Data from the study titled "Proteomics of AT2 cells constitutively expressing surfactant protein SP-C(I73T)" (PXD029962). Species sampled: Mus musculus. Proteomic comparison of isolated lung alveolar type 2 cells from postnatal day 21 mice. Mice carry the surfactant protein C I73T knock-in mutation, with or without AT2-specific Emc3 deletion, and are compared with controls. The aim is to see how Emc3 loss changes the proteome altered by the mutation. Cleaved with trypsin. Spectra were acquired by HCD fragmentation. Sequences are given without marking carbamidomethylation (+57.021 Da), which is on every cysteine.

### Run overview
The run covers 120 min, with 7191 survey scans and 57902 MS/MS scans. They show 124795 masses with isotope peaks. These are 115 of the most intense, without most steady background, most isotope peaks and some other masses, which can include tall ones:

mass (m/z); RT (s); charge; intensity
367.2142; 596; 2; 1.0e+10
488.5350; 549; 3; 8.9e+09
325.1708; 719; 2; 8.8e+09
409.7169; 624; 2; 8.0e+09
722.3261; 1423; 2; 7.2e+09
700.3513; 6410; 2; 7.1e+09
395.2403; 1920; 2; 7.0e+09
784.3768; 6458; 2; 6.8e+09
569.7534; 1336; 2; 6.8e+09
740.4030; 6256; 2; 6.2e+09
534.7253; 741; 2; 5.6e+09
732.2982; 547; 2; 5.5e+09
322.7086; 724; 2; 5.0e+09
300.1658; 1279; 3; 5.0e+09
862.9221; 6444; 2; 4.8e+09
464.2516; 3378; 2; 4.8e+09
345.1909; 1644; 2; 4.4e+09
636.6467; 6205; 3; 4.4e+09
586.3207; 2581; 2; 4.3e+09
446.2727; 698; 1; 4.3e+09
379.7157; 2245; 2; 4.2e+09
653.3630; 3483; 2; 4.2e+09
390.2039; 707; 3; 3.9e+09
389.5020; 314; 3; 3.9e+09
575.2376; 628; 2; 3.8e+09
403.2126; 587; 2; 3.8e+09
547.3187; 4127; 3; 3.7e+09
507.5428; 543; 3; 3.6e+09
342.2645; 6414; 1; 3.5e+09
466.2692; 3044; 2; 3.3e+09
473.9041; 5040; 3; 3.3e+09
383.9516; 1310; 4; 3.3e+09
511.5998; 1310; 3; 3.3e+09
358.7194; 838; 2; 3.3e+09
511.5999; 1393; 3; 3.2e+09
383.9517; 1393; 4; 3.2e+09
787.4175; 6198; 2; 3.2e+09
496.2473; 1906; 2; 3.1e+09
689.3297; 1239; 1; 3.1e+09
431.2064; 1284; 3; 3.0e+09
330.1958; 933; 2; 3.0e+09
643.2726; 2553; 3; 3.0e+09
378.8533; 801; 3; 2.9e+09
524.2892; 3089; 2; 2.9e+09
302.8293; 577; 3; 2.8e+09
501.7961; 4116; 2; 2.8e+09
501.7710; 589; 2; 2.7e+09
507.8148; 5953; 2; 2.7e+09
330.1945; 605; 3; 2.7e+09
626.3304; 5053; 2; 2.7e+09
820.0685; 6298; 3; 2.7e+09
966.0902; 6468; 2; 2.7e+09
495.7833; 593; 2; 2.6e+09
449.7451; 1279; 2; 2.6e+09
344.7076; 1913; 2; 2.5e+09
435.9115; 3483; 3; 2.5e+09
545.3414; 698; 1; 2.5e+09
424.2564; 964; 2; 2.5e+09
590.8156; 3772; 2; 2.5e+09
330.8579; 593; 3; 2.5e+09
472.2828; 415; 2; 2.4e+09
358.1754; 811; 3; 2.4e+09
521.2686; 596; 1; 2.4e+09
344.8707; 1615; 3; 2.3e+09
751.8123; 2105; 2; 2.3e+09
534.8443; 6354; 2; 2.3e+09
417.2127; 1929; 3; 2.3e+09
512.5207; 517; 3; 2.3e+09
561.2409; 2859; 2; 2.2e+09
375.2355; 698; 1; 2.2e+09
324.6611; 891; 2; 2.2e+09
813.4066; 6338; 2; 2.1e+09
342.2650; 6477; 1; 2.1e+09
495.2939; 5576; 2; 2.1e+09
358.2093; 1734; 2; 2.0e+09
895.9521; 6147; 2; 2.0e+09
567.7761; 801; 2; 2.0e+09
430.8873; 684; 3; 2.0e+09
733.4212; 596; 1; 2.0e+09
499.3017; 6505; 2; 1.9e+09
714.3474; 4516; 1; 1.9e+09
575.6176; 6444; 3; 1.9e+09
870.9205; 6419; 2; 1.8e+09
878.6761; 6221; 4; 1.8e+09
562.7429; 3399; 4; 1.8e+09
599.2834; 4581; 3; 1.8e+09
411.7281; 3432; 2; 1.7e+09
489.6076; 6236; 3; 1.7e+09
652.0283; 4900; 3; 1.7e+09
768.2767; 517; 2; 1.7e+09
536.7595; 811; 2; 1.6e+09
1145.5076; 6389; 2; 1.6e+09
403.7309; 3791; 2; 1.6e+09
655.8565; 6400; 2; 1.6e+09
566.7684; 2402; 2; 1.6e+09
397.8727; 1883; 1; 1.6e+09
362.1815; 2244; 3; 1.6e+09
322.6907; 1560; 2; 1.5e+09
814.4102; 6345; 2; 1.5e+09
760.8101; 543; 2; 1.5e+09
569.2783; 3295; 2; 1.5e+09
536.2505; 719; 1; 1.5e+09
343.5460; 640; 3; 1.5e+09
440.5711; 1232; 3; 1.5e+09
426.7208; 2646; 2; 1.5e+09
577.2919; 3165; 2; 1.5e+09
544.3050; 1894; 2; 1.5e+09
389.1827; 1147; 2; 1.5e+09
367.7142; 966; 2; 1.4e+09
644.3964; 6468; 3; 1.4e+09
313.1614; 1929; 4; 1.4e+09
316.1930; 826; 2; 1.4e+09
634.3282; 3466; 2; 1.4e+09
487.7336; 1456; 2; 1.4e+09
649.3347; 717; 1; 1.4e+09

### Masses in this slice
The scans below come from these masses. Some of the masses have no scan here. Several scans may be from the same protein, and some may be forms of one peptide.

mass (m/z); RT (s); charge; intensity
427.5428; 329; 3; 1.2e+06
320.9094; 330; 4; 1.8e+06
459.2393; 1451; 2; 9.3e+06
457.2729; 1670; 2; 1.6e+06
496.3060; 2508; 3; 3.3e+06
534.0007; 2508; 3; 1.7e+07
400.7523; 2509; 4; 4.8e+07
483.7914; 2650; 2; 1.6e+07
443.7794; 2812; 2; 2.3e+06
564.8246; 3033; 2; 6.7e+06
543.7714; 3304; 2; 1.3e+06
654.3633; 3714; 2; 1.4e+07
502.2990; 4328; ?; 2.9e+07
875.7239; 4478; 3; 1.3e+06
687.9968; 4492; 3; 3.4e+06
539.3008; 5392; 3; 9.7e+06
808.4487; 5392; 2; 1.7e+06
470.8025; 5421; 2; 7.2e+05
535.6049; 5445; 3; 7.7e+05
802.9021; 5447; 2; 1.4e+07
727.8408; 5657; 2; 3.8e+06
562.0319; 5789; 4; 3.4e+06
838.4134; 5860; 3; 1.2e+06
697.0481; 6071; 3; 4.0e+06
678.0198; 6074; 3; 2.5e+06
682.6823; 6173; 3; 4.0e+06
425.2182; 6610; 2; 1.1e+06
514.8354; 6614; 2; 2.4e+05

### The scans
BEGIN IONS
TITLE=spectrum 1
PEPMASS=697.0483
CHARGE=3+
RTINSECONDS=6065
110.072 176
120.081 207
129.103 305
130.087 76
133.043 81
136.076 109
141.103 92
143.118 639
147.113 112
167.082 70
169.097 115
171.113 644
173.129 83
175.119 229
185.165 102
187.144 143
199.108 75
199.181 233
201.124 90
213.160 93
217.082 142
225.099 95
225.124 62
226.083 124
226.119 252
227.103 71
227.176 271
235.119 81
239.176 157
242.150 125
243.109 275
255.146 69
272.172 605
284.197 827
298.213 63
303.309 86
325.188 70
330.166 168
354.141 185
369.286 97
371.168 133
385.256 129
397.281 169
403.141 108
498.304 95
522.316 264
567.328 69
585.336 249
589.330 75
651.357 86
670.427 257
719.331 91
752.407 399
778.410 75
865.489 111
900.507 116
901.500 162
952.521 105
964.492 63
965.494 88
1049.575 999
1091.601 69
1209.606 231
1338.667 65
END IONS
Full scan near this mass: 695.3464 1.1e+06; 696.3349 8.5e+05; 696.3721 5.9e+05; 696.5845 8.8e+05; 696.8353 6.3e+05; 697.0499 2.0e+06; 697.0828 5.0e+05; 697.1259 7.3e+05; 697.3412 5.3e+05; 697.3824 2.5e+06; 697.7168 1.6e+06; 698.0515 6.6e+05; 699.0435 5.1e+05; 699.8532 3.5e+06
Peaks accounted for: 175.119 -> y1, 272.172 -> y2, 385.256 -> y3, 522.316 -> y4, 651.357 -> y5, 752.407 -> y6, 865.489 -> y7, 952.521 -> y8, 1049.575 -> y9, 1209.606 -> y10, 171.113 -> b2, 284.197 -> b3, 397.281 -> b4, 255.146 -> y2-NH3, 143.118 -> a2, 369.286 -> a4, 173.129 -> int. SI-CO, 185.165 -> int. VL-CO, 199.181 -> int. LL-CO, 201.124 -> int. SI, 213.160 -> int. VL, 227.176 -> int. LL, 242.150 -> int. LQ, 243.109 -> int. QN, 371.168 -> int. QNQ, 403.141 -> int. NQC, 110.072 -> immonium H, 133.043 -> immonium C(cam)
Peptide call: AVLLLQNQCPSITEHIPR (99%)
From: Lanosterol synthase (Lss, Q8BLN5)

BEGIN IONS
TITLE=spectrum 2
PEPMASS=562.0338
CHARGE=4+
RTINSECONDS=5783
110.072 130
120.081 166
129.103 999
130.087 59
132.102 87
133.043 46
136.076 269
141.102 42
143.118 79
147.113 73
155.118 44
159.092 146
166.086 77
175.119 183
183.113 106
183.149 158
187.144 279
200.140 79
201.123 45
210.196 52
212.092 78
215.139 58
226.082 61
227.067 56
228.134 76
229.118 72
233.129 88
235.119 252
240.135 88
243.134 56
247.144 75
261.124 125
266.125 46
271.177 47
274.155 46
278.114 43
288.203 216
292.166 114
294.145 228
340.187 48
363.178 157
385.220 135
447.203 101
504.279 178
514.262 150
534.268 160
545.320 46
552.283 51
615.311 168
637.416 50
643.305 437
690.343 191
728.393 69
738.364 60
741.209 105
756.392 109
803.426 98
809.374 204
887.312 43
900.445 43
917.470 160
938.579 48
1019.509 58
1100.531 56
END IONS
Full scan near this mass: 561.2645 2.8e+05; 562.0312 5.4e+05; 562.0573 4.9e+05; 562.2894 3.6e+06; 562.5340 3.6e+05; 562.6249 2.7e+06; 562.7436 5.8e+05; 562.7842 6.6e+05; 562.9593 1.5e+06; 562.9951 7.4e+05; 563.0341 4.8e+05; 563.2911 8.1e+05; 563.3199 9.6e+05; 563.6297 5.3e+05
Peaks accounted for: 175.119 -> y1, 288.203 -> y2, 504.279 -> y4, 690.343 -> y6, 803.426 -> y7, 917.470 -> y8, 385.220 -> b3, 514.262 -> b4, 643.305 -> b5, 756.392 -> b6, 271.177 -> y2-NH3, 615.311 -> y5-H2O, 900.445 -> y8-NH3, 728.393 -> a6
Peptide call: RLDEELEDAEKNLGESEIR (99%)
From: 26S proteasome non-ATPase regulatory subunit 6 (Psmd6, Q99JI4)

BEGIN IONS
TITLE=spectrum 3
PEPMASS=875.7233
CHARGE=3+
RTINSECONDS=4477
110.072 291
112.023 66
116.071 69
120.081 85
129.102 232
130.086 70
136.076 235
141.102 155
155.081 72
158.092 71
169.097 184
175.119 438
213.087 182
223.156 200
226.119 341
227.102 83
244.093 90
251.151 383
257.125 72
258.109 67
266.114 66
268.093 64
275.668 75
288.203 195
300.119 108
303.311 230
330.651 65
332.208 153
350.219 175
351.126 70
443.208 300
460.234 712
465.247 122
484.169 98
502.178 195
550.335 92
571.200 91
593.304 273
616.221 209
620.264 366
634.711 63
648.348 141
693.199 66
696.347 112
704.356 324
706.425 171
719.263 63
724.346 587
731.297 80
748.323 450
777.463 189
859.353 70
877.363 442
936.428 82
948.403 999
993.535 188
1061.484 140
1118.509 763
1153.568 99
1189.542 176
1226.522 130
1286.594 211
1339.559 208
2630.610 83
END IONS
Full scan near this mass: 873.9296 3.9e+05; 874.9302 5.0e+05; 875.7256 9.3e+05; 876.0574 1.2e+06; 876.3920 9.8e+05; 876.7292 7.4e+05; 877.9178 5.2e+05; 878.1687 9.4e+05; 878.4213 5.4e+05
Peaks accounted for: 175.119 -> y1, 460.234 -> y4, 620.264 -> y5, 748.323 -> y6, 877.363 -> y7, 948.403 -> y8, 1061.484 -> y9, 1118.509 -> y10, 1189.542 -> y11, 1286.594 -> y12, 251.151 -> b2, 350.219 -> b3, 465.247 -> b4, 593.304 -> b5, 724.346 -> b6, 936.428 -> b8, 1339.559 -> b12, 158.092 -> y1-NH3, 443.208 -> y4-NH3, 731.297 -> y6-NH3, 859.353 -> y7-H2O, 332.208 -> b3-H2O, 223.156 -> a2, 696.347 -> a6, 141.102 -> int. PA-CO, 155.081 -> int. PG, 169.097 -> int. PA, 213.087 -> int. PD, 226.119 -> int. PAG, 244.093 -> int. DQ, 258.109 -> int. EQ, 300.119 -> int. PDS, 502.178 -> int. PDSSD, 616.221 -> int. PDSSDN, 110.072 -> immonium H
Peptide call: HLVDQMPDSSDNPAGLAEQCPGMR (99%)
From: Cyclin-dependent kinase inhibitor 1B (Cdkn1b, P46414)

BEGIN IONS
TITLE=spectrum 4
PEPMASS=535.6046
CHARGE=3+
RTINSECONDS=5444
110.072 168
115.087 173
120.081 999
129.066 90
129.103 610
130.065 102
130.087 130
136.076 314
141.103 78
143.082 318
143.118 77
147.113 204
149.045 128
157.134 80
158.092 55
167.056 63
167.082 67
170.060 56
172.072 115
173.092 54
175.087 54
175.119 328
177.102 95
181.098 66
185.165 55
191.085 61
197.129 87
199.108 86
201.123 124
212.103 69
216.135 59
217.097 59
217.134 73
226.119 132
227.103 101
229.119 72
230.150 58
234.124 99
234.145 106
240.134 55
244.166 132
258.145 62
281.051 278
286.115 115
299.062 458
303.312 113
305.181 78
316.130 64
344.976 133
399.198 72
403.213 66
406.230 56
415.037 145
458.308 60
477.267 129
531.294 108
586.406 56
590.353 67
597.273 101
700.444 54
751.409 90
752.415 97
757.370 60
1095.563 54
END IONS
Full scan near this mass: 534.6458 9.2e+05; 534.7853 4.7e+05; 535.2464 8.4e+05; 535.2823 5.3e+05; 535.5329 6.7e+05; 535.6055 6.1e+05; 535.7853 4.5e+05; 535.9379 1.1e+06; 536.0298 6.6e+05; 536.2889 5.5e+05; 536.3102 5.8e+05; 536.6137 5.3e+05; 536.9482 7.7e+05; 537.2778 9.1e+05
Peaks accounted for: 147.113 -> y1, 234.145 -> y2, 305.181 -> y3, 406.230 -> y4, 477.267 -> y5, 590.353 -> y6, 172.072 -> b2, 286.115 -> b3, 399.198 -> b4, 129.103 -> y1-H2O, 130.087 -> y1-NH3, 216.135 -> y2-H2O, 120.081 -> immonium F
Peptide call: NGNLPEFGDAIATASK (99%)
From: Talin-1 (Tln1, P26039)

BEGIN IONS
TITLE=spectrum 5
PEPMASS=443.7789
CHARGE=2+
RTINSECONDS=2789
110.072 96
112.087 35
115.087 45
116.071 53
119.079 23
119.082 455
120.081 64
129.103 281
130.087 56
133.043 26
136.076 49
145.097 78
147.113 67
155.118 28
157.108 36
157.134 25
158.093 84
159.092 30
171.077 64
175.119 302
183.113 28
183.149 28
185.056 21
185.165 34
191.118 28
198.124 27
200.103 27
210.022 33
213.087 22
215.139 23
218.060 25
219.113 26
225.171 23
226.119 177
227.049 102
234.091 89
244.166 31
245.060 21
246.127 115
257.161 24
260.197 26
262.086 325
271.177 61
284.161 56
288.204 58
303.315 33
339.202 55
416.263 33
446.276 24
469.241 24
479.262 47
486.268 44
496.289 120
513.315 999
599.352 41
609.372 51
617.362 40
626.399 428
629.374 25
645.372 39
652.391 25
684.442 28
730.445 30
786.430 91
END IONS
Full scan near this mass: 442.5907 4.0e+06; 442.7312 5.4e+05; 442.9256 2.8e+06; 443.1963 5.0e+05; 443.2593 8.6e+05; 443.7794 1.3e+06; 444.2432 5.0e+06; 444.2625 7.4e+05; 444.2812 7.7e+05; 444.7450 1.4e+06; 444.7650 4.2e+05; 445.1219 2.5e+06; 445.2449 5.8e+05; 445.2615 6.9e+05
Peaks accounted for: 175.119 -> y1, 288.204 -> y2, 617.362 -> y5, 730.445 -> y6, 486.268 -> b4, 599.352 -> b5, 157.108 -> y1-H2O, 158.093 -> y1-NH3, 271.177 -> y2-NH3, 469.241 -> b4-NH3, 112.087 -> immonium R-NH3
Peptide call: RLSELLR (75%)
From: Heat shock protein HSP 90-beta (Hsp90ab1, P11499) (or a close relative), if the peptide is right
Looks chimeric with: TCLPQIR (2+, m/z 444.24): 262.086 -> b2, 416.263 -> y3, 513.315 -> y4, 626.399 -> y5, 786.430 -> y6

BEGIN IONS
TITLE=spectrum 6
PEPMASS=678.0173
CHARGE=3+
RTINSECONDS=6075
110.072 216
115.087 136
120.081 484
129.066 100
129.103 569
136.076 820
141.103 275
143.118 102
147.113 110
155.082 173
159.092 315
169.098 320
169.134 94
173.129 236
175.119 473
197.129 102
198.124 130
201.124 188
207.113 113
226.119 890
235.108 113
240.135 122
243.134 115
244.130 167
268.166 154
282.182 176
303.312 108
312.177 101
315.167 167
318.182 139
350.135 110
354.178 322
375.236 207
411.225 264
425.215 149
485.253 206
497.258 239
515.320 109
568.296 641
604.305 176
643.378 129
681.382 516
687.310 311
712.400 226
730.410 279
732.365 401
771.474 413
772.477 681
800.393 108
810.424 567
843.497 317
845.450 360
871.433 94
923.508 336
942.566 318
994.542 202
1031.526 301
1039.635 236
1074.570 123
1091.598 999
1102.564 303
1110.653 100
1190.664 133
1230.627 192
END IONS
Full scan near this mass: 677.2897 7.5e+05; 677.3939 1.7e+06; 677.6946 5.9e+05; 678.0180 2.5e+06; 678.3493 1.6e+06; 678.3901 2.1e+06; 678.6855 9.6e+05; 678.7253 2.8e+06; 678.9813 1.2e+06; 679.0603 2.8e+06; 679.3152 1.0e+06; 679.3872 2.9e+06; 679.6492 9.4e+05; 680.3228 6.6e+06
Peaks accounted for: 175.119 -> y1, 375.236 -> y3, 604.305 -> y5, 732.365 -> y6, 845.450 -> y7, 1031.526 -> y8, 1102.564 -> y9, 1230.627 -> y10, 244.130 -> b3, 315.167 -> b4, 226.119 -> b3-H2O, 354.178 -> int. PQQ, 425.215 -> int. PQQA, 136.076 -> immonium Y, 159.092 -> immonium W
Peptide call: GSVAYVPQQAWIQNDSLR (99%)
From: Multidrug resistance-associated protein 1 (Abcc1, O35379)
Looks chimeric with: AFTHTAQYDEAISDYFR (3+, m/z 678.98): 485.253 -> y3, 687.310 -> y5, 800.393 -> y6, 871.433 -> y7

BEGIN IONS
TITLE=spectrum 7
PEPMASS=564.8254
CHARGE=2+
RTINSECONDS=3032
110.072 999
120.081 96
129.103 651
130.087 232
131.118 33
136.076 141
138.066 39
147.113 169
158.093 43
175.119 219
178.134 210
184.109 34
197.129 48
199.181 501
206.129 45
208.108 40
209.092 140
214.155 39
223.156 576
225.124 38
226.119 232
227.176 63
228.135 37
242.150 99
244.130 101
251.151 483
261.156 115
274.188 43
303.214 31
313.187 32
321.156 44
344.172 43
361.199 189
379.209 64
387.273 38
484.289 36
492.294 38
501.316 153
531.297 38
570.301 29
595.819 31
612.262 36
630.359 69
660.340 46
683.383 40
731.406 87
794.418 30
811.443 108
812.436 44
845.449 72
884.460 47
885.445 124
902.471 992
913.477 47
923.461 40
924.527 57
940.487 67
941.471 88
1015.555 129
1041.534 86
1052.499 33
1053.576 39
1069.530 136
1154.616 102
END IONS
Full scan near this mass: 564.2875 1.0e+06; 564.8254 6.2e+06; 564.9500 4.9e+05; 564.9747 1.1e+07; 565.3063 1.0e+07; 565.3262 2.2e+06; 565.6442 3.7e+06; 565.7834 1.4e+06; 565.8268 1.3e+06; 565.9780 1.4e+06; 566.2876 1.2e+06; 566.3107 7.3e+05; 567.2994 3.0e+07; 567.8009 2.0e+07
Peaks accounted for: 175.119 -> y1, 274.188 -> y2, 387.273 -> y3, 501.316 -> y4, 630.359 -> y5, 731.406 -> y6, 845.449 -> y7, 902.471 -> y8, 1015.555 -> y9, 227.176 -> b2, 158.093 -> y1-NH3, 484.289 -> y4-NH3, 884.460 -> y8-H2O, 885.445 -> y8-NH3, 199.181 -> a2
Peptide call: IIGNTENLVR (99%)
From: Phosphoserine aminotransferase (Psat1, Q99K85)

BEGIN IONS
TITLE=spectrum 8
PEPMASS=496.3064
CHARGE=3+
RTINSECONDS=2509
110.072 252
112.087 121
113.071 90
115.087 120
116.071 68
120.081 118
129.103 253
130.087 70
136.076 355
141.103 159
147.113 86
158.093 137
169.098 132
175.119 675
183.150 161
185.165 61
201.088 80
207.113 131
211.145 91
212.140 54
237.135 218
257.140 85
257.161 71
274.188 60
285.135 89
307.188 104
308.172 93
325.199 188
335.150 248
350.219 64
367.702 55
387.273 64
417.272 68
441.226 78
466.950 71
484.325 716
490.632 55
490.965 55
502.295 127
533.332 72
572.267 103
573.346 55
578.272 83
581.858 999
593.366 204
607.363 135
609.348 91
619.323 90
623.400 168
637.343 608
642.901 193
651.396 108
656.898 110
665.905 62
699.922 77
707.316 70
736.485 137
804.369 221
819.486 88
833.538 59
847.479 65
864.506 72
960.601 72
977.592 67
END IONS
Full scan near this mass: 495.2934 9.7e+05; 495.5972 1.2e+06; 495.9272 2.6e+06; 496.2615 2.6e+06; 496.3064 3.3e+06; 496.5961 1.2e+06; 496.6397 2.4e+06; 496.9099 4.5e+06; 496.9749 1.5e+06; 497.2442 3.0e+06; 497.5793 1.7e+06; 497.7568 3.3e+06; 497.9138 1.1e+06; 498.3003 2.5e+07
Peaks accounted for: 175.119 -> y1, 274.188 -> y2, 387.273 -> y3, 484.325 -> y4, 533.332 -> y10²⁺, 581.858 -> y11²⁺, 169.098 -> b2, 325.199 -> b3, 637.343 -> b7, 367.702 -> b8²⁺, 847.479 -> b9, 502.295 -> b10²⁺, 607.363 -> b12²⁺, 656.898 -> b13²⁺, 158.093 -> y1-NH3, 257.161 -> y2-NH3, 623.400 -> y5-NH3, 736.485 -> y6-NH3, 833.538 -> y7-NH3, 417.272 -> y7-NH3²⁺, 977.592 -> y9-NH3, 573.346 -> y11-NH3²⁺, 651.396 -> y12-NH3²⁺, 699.922 -> y13-NH3²⁺, 307.188 -> b3-H2O, 308.172 -> b3-NH3, 141.103 -> a2, 609.348 -> a7, 819.486 -> a9, 490.632 -> p-NH3³⁺, 183.150 -> int. PI-CO, 211.145 -> int. PI, 112.087 -> immonium R-NH3, 490.965 -> p-NH3³⁺ 13C
Peptide call: APRPASGPIRPIVR (99%)
From: Large ribosomal subunit protein eL13 (Rpl13, P47963)

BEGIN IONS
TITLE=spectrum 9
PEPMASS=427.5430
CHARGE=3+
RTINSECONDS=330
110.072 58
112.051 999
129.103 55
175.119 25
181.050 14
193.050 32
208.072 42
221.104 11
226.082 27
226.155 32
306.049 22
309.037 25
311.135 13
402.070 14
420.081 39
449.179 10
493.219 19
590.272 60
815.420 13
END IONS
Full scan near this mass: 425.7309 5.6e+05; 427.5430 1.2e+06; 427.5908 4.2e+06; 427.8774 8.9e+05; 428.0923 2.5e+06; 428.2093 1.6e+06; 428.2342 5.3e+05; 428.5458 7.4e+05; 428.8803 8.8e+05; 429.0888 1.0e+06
Peaks accounted for: 175.119 -> y1, 493.219 -> y4, 590.272 -> y5, 815.420 -> y7, 311.135 -> b3-H2O, 449.179 -> b4-NH3, 110.072 -> immonium H
Peptide call: QAEHPKPSACR (90%)
From: Cyclin-dependent kinase inhibitor 1B (Cdkn1b, P46414)

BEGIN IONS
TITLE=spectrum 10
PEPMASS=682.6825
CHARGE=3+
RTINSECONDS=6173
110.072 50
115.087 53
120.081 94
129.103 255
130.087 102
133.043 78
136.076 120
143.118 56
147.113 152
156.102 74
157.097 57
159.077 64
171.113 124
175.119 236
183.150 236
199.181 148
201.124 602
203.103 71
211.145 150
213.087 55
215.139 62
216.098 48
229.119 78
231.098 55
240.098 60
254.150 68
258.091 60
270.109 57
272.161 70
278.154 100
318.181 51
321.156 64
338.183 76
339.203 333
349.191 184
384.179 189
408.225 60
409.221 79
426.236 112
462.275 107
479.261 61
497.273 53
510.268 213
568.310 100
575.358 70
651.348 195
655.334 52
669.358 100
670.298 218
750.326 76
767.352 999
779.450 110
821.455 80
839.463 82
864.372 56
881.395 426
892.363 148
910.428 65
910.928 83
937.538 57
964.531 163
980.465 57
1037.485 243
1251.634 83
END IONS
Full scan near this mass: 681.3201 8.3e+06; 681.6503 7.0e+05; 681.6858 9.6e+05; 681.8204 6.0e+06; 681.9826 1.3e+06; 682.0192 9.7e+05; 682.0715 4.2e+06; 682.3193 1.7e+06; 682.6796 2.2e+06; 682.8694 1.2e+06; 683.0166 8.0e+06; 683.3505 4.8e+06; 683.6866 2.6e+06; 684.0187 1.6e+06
Peaks accounted for: 147.113 -> y1, 408.225 -> y3, 254.150 -> y4²⁺, 651.348 -> y6, 339.203 -> b3, 510.268 -> b5, 129.103 -> y1-H2O, 130.087 -> y1-NH3, 120.081 -> immonium F
Peptide call: QLPNGDWPQENISGVFNK selected as M+3 (50%)
From: Lanosterol synthase (Lss, Q8BLN5), if the peptide is right

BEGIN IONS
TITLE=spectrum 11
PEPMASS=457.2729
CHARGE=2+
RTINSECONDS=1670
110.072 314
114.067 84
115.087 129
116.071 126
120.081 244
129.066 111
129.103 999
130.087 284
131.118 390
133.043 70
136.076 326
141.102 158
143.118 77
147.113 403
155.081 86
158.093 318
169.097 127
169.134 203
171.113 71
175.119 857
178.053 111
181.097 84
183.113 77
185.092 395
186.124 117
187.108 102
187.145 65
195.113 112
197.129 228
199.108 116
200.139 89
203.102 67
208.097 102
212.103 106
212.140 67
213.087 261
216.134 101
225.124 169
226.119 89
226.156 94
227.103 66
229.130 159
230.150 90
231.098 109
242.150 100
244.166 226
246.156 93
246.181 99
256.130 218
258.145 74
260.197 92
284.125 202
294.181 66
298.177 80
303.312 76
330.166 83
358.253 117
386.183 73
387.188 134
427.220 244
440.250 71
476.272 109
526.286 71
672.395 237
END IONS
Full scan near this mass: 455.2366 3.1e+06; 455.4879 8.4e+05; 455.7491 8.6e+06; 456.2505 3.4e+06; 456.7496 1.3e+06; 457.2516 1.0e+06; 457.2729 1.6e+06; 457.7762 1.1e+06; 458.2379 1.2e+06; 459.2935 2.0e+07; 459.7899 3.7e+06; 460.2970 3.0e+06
Peaks accounted for: nothing assigned
Peptide call: no reliable match

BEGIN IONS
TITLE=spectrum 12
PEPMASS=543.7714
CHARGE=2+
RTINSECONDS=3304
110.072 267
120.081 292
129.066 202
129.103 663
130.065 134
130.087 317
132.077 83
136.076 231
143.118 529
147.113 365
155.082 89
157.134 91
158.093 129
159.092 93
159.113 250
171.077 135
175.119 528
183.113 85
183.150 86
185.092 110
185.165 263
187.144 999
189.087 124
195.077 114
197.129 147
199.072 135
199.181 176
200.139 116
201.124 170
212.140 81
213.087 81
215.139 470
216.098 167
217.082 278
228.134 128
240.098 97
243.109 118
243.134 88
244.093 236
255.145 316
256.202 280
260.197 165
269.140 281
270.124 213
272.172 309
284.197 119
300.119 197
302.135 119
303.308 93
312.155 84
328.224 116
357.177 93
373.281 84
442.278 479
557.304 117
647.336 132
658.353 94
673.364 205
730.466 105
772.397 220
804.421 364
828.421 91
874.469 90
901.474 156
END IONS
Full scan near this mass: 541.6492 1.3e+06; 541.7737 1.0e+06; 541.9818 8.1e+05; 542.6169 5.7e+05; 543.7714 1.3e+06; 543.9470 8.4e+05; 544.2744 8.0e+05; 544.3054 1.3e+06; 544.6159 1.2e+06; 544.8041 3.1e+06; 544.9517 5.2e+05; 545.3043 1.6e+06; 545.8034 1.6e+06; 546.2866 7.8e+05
Peaks accounted for: 175.119 -> y1, 272.172 -> y2, 442.278 -> y4, 557.304 -> y5, 658.353 -> y6, 772.397 -> y7, 158.093 -> y1-NH3, 255.145 -> y2-NH3, 159.092 -> immonium W
Peptide call: QWNTDGLPR (99%)
From: Dynein, axonemal, heavy chain 6 (Dnah6, E9Q0B6)

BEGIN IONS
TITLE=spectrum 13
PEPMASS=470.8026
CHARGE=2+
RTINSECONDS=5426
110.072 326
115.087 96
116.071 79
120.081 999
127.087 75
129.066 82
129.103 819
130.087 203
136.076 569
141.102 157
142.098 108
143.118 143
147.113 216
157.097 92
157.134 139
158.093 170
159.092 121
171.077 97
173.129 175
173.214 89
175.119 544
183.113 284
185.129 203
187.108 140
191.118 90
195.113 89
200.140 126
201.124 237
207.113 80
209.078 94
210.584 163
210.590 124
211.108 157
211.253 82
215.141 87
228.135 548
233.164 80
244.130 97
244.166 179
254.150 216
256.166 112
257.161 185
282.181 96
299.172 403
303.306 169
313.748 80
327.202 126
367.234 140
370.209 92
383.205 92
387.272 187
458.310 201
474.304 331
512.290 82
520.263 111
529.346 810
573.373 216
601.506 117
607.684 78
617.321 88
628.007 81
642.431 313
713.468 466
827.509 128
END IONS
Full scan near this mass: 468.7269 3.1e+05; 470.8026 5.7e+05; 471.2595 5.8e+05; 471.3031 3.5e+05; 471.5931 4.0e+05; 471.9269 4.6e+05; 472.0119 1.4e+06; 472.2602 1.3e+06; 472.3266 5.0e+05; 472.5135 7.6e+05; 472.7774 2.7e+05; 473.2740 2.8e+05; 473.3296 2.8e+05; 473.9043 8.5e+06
Peaks accounted for: 175.119 -> y1, 387.272 -> y3, 458.310 -> y4, 529.346 -> y5, 642.431 -> y6, 713.468 -> y7, 827.509 -> y8, 228.135 -> b2, 299.172 -> b3, 158.093 -> y1-NH3, 257.161 -> y2-NH3, 211.108 -> b2-NH3, 200.140 -> a2, 256.166 -> int. ALA, 327.202 -> int. ALAA, 370.209 -> int. NALA
Peptide call: LNALAAIVR (99%)
From: Dynein, axonemal, heavy chain 6 (Dnah6, E9Q0B6)

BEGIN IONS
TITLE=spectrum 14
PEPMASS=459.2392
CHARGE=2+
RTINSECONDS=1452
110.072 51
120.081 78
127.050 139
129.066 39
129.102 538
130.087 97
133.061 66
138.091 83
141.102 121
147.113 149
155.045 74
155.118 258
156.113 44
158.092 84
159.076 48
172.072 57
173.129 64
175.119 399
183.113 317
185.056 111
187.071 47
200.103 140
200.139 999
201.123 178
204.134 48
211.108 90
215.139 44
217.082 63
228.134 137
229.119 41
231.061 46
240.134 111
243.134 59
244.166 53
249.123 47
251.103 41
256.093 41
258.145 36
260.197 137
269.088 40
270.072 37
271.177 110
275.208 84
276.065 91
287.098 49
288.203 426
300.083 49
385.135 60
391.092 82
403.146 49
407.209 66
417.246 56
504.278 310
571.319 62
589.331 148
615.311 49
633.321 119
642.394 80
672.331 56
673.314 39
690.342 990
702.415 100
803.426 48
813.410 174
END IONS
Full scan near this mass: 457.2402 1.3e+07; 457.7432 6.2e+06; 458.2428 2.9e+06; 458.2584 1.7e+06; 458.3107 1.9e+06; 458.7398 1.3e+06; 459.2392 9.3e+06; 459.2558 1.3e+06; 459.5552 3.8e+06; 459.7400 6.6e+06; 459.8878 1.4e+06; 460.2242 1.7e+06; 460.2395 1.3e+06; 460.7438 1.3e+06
Relative to scan 2, this peptide measures about 1327.64 Da lighter. The peaks in common include that scan's y1, y2, y4, y6 and y7.
Peaks accounted for: 175.119 -> y1, 288.203 -> y2, 417.246 -> y3, 504.278 -> y4, 633.321 -> y5, 690.342 -> y6, 803.426 -> y7, 228.134 -> b2, 158.092 -> y1-NH3, 271.177 -> y2-NH3, 615.311 -> y5-H2O, 672.331 -> y6-H2O, 673.314 -> y6-NH3, 211.108 -> b2-NH3, 200.139 -> a2, 159.076 -> int. GE-CO, 187.071 -> int. GE, 215.139 -> int. EI-CO, 217.082 -> int. ES, 243.134 -> int. EI, 403.146 -> int. GESE
Peptide call: NLGESEIR (99%)
From: 26S proteasome non-ATPase regulatory subunit 6 (Psmd6, Q99JI4)

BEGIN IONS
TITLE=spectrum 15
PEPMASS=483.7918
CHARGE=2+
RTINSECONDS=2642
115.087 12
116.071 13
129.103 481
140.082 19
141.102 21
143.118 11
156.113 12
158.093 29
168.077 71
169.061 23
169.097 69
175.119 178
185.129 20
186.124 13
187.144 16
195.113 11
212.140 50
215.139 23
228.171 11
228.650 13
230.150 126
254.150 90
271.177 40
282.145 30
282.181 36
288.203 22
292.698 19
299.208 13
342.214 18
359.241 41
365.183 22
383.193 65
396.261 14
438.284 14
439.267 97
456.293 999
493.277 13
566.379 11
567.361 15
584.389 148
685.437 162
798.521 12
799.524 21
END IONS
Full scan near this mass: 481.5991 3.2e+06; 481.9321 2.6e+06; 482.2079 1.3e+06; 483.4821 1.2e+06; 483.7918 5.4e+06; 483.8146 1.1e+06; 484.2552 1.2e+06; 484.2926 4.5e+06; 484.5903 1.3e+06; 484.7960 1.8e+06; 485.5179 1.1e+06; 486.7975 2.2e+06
Peaks accounted for: 175.119 -> y1, 288.203 -> y2, 359.241 -> y3, 456.293 -> y4, 228.650 -> y4²⁺, 584.389 -> y5, 292.698 -> y5²⁺, 383.193 -> b4, 158.093 -> y1-NH3, 271.177 -> y2-NH3, 342.214 -> y3-NH3, 438.284 -> y4-H2O, 439.267 -> y4-NH3, 567.361 -> y5-NH3, 365.183 -> b4-H2O, 493.277 -> b5-H2O, 143.118 -> a2, 141.102 -> int. PA-CO, 169.097 -> int. PA, 185.129 -> int. AI, 282.181 -> int. PAI
Peptide call: AVDPKPAIR (95%)
From: Nondiscriminating glutamyl-tRNA synthetase EARS2, mitochondrial (Ears2, Q9CXJ1)

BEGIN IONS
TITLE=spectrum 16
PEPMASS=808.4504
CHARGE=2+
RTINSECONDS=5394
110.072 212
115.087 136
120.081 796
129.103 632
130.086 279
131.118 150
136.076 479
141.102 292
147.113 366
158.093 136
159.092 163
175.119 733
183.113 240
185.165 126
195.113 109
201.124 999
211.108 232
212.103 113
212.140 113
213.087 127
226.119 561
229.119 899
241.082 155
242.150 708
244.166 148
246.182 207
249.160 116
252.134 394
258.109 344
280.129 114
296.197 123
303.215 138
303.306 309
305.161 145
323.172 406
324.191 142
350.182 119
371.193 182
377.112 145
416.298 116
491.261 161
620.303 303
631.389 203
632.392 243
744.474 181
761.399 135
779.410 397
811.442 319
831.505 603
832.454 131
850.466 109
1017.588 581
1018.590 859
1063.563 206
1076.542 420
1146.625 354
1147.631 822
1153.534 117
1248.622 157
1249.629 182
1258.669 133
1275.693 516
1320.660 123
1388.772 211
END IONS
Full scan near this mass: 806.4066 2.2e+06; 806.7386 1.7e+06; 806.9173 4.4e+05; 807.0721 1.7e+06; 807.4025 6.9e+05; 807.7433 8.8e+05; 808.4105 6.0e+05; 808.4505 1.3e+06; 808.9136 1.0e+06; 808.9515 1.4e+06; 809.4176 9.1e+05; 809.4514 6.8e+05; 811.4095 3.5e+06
Peaks accounted for: 175.119 -> y1, 303.215 -> y2, 416.298 -> y3, 631.389 -> y5, 744.474 -> y6, 831.505 -> y7, 1017.588 -> y8, 1146.625 -> y9, 229.119 -> b2, 158.093 -> y1-NH3, 211.108 -> b2-H2O, 324.191 -> b3-H2O, 201.124 -> a2, 371.193 -> int. IQE, 159.092 -> immonium W
Peptide call: EVIQEWSLTNIKR (99%)
From: Talin-1 (Tln1, P26039)

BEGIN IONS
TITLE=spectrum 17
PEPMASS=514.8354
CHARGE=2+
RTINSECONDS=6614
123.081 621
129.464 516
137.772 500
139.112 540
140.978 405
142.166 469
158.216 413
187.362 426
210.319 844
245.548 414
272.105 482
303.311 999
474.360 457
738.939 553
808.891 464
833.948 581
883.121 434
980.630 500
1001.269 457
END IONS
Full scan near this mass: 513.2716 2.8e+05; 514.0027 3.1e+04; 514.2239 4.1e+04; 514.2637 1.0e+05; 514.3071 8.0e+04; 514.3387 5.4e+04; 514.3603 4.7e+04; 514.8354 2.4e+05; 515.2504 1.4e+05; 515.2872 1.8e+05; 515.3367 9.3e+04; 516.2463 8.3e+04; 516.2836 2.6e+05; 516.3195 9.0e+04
Peaks accounted for: nothing assigned
Peptide call: none found

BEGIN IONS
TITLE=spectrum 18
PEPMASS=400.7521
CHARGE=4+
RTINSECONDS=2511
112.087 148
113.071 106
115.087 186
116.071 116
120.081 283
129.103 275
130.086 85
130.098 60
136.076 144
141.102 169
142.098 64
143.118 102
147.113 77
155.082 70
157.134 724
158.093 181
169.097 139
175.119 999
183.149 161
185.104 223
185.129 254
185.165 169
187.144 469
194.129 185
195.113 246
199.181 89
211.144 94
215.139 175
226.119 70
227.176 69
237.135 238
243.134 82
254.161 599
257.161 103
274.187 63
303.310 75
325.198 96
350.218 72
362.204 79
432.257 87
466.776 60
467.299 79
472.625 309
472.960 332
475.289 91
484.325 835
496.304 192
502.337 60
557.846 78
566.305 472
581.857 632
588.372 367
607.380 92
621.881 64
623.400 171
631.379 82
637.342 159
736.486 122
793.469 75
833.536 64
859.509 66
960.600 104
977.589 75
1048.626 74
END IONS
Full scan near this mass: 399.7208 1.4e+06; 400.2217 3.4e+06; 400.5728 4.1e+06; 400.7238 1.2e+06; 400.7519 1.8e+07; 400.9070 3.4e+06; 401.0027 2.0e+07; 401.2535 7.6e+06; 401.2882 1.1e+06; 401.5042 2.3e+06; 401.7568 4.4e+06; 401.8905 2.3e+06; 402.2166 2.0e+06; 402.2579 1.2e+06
Relative to scan 8, this peptide measures about 113.08 Da heavier. The two peak together, so the shorter may have broken off the longer in the ion source. Recurring here: that scan's y1, y2, y4 and y11²⁺.
Peaks accounted for: 175.119 -> y1, 274.187 -> y2, 484.325 -> y4, 581.857 -> y11²⁺, 472.625 -> y13³⁺, 496.304 -> y14³⁺, 185.129 -> b2, 158.093 -> y1-NH3, 257.161 -> y2-NH3, 467.299 -> y4-NH3, 623.400 -> y5-NH3, 736.486 -> y6-NH3, 833.536 -> y7-NH3, 977.589 -> y9-NH3, 1048.626 -> y10-NH3, 157.134 -> a2, 141.102 -> int. AP-CO, 155.082 -> int. GP, 169.097 -> int. AP, 183.149 -> int. PI-CO, 211.144 -> int. PI, 254.161 -> int. PR, 325.198 -> int. APR, 566.305 -> int. PRPASG, 112.087 -> immonium R-NH3, 472.960 -> y13³⁺ 13C
Peptide call: IAPRPASGPIRPIVR (90%)
From: Large ribosomal subunit protein eL13 (Rpl13, P47963)

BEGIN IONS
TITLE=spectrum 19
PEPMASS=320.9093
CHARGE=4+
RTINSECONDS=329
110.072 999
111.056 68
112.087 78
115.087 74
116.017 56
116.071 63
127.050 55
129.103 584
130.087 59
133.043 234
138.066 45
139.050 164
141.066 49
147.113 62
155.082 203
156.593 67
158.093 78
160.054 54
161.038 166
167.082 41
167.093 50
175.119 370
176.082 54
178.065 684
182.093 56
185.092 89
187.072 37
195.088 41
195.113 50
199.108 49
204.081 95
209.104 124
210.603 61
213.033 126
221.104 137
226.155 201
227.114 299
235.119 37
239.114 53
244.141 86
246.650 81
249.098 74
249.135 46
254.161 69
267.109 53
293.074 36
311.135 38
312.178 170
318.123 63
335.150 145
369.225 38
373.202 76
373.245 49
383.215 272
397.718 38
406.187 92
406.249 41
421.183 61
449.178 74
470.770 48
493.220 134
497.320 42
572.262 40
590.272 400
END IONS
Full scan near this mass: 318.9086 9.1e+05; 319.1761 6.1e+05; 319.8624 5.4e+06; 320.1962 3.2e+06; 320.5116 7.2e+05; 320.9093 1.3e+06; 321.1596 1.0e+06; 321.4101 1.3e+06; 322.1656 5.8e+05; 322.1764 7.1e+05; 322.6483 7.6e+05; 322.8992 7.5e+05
Same neutral mass as scan 9, at another charge and at about the same time. The peaks in common include that scan's y1, y4 and y5.
Peaks accounted for: 175.119 -> y1, 335.150 -> y2, 406.187 -> y3, 493.220 -> y4, 590.272 -> y5, 158.093 -> y1-NH3, 318.123 -> y2-NH3, 572.262 -> y5-H2O, 182.093 -> b2-H2O, 311.135 -> b3-H2O, 449.178 -> b4-NH3, 110.072 -> immonium H, 112.087 -> immonium R-NH3, 133.043 -> immonium C(cam)
Peptide call: QAEHPKPSACR (99%)
From: Cyclin-dependent kinase inhibitor 1B (Cdkn1b, P46414)

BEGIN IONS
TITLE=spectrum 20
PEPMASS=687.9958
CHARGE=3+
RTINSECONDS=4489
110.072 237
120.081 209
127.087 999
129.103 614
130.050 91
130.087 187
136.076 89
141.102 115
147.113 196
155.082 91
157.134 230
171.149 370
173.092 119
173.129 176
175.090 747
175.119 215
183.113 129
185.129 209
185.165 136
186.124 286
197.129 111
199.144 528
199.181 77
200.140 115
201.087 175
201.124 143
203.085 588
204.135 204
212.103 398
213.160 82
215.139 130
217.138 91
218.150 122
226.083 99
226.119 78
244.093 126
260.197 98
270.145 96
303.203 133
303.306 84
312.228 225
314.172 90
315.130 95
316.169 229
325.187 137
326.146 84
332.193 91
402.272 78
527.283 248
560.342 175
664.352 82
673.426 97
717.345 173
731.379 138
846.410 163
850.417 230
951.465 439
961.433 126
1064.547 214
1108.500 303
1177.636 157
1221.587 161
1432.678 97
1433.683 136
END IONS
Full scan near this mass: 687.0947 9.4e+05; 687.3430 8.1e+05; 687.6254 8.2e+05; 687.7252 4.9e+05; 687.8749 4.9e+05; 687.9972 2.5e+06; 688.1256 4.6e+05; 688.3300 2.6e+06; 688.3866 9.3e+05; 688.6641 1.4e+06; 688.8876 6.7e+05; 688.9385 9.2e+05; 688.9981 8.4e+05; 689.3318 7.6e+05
Peaks accounted for: 332.193 -> y3, 731.379 -> y6, 846.410 -> y7, 961.433 -> y8, 1108.500 -> y9, 1221.587 -> y10, 1432.678 -> y12, 203.085 -> b2, 316.169 -> b3, 130.050 -> y1-NH3, 175.090 -> a2, 314.172 -> int. LAE, 315.130 -> int. AEN, 325.187 -> int. PNL, 326.146 -> int. NPN, 120.081 -> immonium F, 1433.683 -> y12 13C
Peptide call: AMLAENPNLFDDRENKGQ (99%)
From: Proline-rich protein 15-like protein (Prr15l, Q8JZM2)
Looks chimeric with: ISSAENTISAVVGK (2+, m/z 688.38): 147.113 -> y1, 201.124 -> b2, 204.135 -> y2, 303.203 -> y3, 402.272 -> y4, 560.342 -> y6, 673.426 -> y7

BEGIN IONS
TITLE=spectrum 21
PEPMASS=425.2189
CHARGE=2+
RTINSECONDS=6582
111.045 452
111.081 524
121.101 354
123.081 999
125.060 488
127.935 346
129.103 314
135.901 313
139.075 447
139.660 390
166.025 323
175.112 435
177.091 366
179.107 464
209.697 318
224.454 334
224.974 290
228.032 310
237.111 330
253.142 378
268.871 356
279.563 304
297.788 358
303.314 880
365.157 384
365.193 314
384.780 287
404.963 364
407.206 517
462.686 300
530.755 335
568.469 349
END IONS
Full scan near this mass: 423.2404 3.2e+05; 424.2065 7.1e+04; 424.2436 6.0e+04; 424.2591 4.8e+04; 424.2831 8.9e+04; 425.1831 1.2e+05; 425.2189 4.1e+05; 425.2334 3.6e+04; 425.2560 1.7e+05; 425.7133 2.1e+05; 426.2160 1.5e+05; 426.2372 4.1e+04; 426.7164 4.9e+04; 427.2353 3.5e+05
Peaks accounted for: 407.206 -> y3
Peptide call: KQGETMR (60%)
From: Catenin alpha-2 (Ctnna2, Q61301), if the peptide is right

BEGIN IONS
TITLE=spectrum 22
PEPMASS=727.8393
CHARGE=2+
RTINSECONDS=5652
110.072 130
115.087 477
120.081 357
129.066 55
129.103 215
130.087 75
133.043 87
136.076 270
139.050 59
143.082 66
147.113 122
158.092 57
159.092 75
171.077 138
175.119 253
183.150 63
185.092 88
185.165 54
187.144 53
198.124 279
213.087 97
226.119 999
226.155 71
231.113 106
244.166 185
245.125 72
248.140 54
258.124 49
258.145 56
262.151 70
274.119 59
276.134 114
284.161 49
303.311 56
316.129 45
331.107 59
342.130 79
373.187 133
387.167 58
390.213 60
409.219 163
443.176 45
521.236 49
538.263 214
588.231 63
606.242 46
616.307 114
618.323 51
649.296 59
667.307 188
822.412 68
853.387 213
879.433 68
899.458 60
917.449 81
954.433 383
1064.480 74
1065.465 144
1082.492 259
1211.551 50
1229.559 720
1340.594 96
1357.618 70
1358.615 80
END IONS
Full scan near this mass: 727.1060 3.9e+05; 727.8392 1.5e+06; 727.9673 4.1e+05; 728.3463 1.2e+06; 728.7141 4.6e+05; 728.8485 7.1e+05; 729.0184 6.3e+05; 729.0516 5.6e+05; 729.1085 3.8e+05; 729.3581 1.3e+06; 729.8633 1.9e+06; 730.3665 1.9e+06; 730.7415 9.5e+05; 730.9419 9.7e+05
Peaks accounted for: 175.119 -> y1, 262.151 -> y2, 409.219 -> y3, 538.263 -> y4, 667.307 -> y5, 853.387 -> y6, 954.433 -> y7, 1082.492 -> y8, 1229.559 -> y9, 1357.618 -> y10, 226.119 -> b2, 373.187 -> b3, 158.092 -> y1-NH3, 245.125 -> y2-NH3, 521.236 -> y4-NH3, 649.296 -> y5-H2O, 1064.480 -> y8-H2O, 1065.465 -> y8-NH3, 1211.551 -> y9-H2O, 1340.594 -> y10-NH3, 198.124 -> a2, 248.140 -> int. QF-CO, 276.134 -> int. QF, 316.129 -> int. WE, 120.081 -> immonium F, 159.092 -> immonium W, 1358.615 -> y10 13C
Peptide call: PQFQTWEEFSR (99%)
From: Signal recognition particle 9 kDa protein (Srp9, P49962)

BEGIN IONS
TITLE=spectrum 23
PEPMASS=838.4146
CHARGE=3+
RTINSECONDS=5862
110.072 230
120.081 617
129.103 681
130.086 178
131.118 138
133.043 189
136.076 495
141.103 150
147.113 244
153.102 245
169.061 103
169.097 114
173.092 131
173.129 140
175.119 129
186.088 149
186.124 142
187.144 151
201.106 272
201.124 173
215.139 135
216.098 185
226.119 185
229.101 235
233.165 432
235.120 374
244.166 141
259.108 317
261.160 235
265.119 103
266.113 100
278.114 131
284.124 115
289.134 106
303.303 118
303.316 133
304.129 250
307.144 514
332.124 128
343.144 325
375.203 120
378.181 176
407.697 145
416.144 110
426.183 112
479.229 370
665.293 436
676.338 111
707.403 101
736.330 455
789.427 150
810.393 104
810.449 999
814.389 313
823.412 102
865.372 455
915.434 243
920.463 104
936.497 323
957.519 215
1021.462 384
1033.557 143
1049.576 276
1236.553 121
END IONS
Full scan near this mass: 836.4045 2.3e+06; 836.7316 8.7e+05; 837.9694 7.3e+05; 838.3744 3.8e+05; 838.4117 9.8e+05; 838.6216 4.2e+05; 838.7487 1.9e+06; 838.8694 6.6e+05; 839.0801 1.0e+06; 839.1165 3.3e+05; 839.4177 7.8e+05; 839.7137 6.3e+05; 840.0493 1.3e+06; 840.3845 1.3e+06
Peaks accounted for: nothing assigned
Peptide call: no confident match

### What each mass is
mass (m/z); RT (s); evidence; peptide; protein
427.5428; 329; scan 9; QAEHPKPSACR; Cdkn1b
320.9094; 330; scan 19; QAEHPKPSACR; Cdkn1b
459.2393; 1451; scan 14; NLGESEIR; Psmd6
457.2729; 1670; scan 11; unlabelled; -
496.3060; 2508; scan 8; APRPASGPIRPIVR; Rpl13
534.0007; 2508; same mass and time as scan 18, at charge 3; IAPRPASGPIRPIVR; Rpl13
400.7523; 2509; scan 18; IAPRPASGPIRPIVR; Rpl13
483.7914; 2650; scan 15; AVDPKPAIR; Ears2
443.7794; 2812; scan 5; RLSELLR (uncertain); Hsp90ab1 (or a close relative), if the peptide is right
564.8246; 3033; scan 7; IIGNTENLVR; Psat1
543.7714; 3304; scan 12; QWNTDGLPR; Dnah6
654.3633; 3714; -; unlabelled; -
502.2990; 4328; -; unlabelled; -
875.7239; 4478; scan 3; HLVDQMPDSSDNPAGLAEQCPGMR; Cdkn1b
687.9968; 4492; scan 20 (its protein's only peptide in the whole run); AMLAENPNLFDDRENKGQ; Prr15l (rests on one peptide)
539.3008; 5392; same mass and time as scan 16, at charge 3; EVIQEWSLTNIKR; Tln1
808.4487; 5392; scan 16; EVIQEWSLTNIKR; Tln1
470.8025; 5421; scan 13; LNALAAIVR; Dnah6
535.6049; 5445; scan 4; NGNLPEFGDAIATASK; Tln1
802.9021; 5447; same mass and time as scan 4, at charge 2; NGNLPEFGDAIATASK; Tln1
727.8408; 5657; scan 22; PQFQTWEEFSR; Srp9
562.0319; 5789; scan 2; RLDEELEDAEKNLGESEIR; Psmd6
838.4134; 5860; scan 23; unlabelled; -
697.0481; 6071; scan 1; AVLLLQNQCPSITEHIPR; Lss
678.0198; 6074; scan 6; GSVAYVPQQAWIQNDSLR; Abcc1
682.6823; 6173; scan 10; QLPNGDWPQENISGVFNK selected as M+3 (uncertain); Lss, if the peptide is right
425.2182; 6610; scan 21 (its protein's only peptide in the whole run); KQGETMR (uncertain); Ctnna2, if the peptide is right (rests on one peptide)
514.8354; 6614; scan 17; unlabelled; -

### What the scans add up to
- Scans 2 and 14: 2 peptides of 26S proteasome non-ATPase regulatory subunit 6 (Psmd6, Q99JI4). These scans cover residues 83-101 of its 389 residues.
- Scans 3, 9 and 19: 2 peptides of Cyclin-dependent kinase inhibitor 1B (Cdkn1b, P46414). These scans cover residues 20-30 and 129-152 of its 197 residues.
- Scans 4 and 16: 2 peptides of Talin-1 (Tln1, P26039). These scans cover residues 346-358 and 1416-1431 of its 2541 residues.
- Scans 8 and 18: 2 peptides of Large ribosomal subunit protein eL13 (Rpl13, P47963). These scans cover residues 46-60 of its 211 residues.
- Scans 12 and 13: 2 peptides of Dynein, axonemal, heavy chain 6 (Dnah6, E9Q0B6). These scans cover residues 1354-1362 and 3045-3053 of its 4144 residues.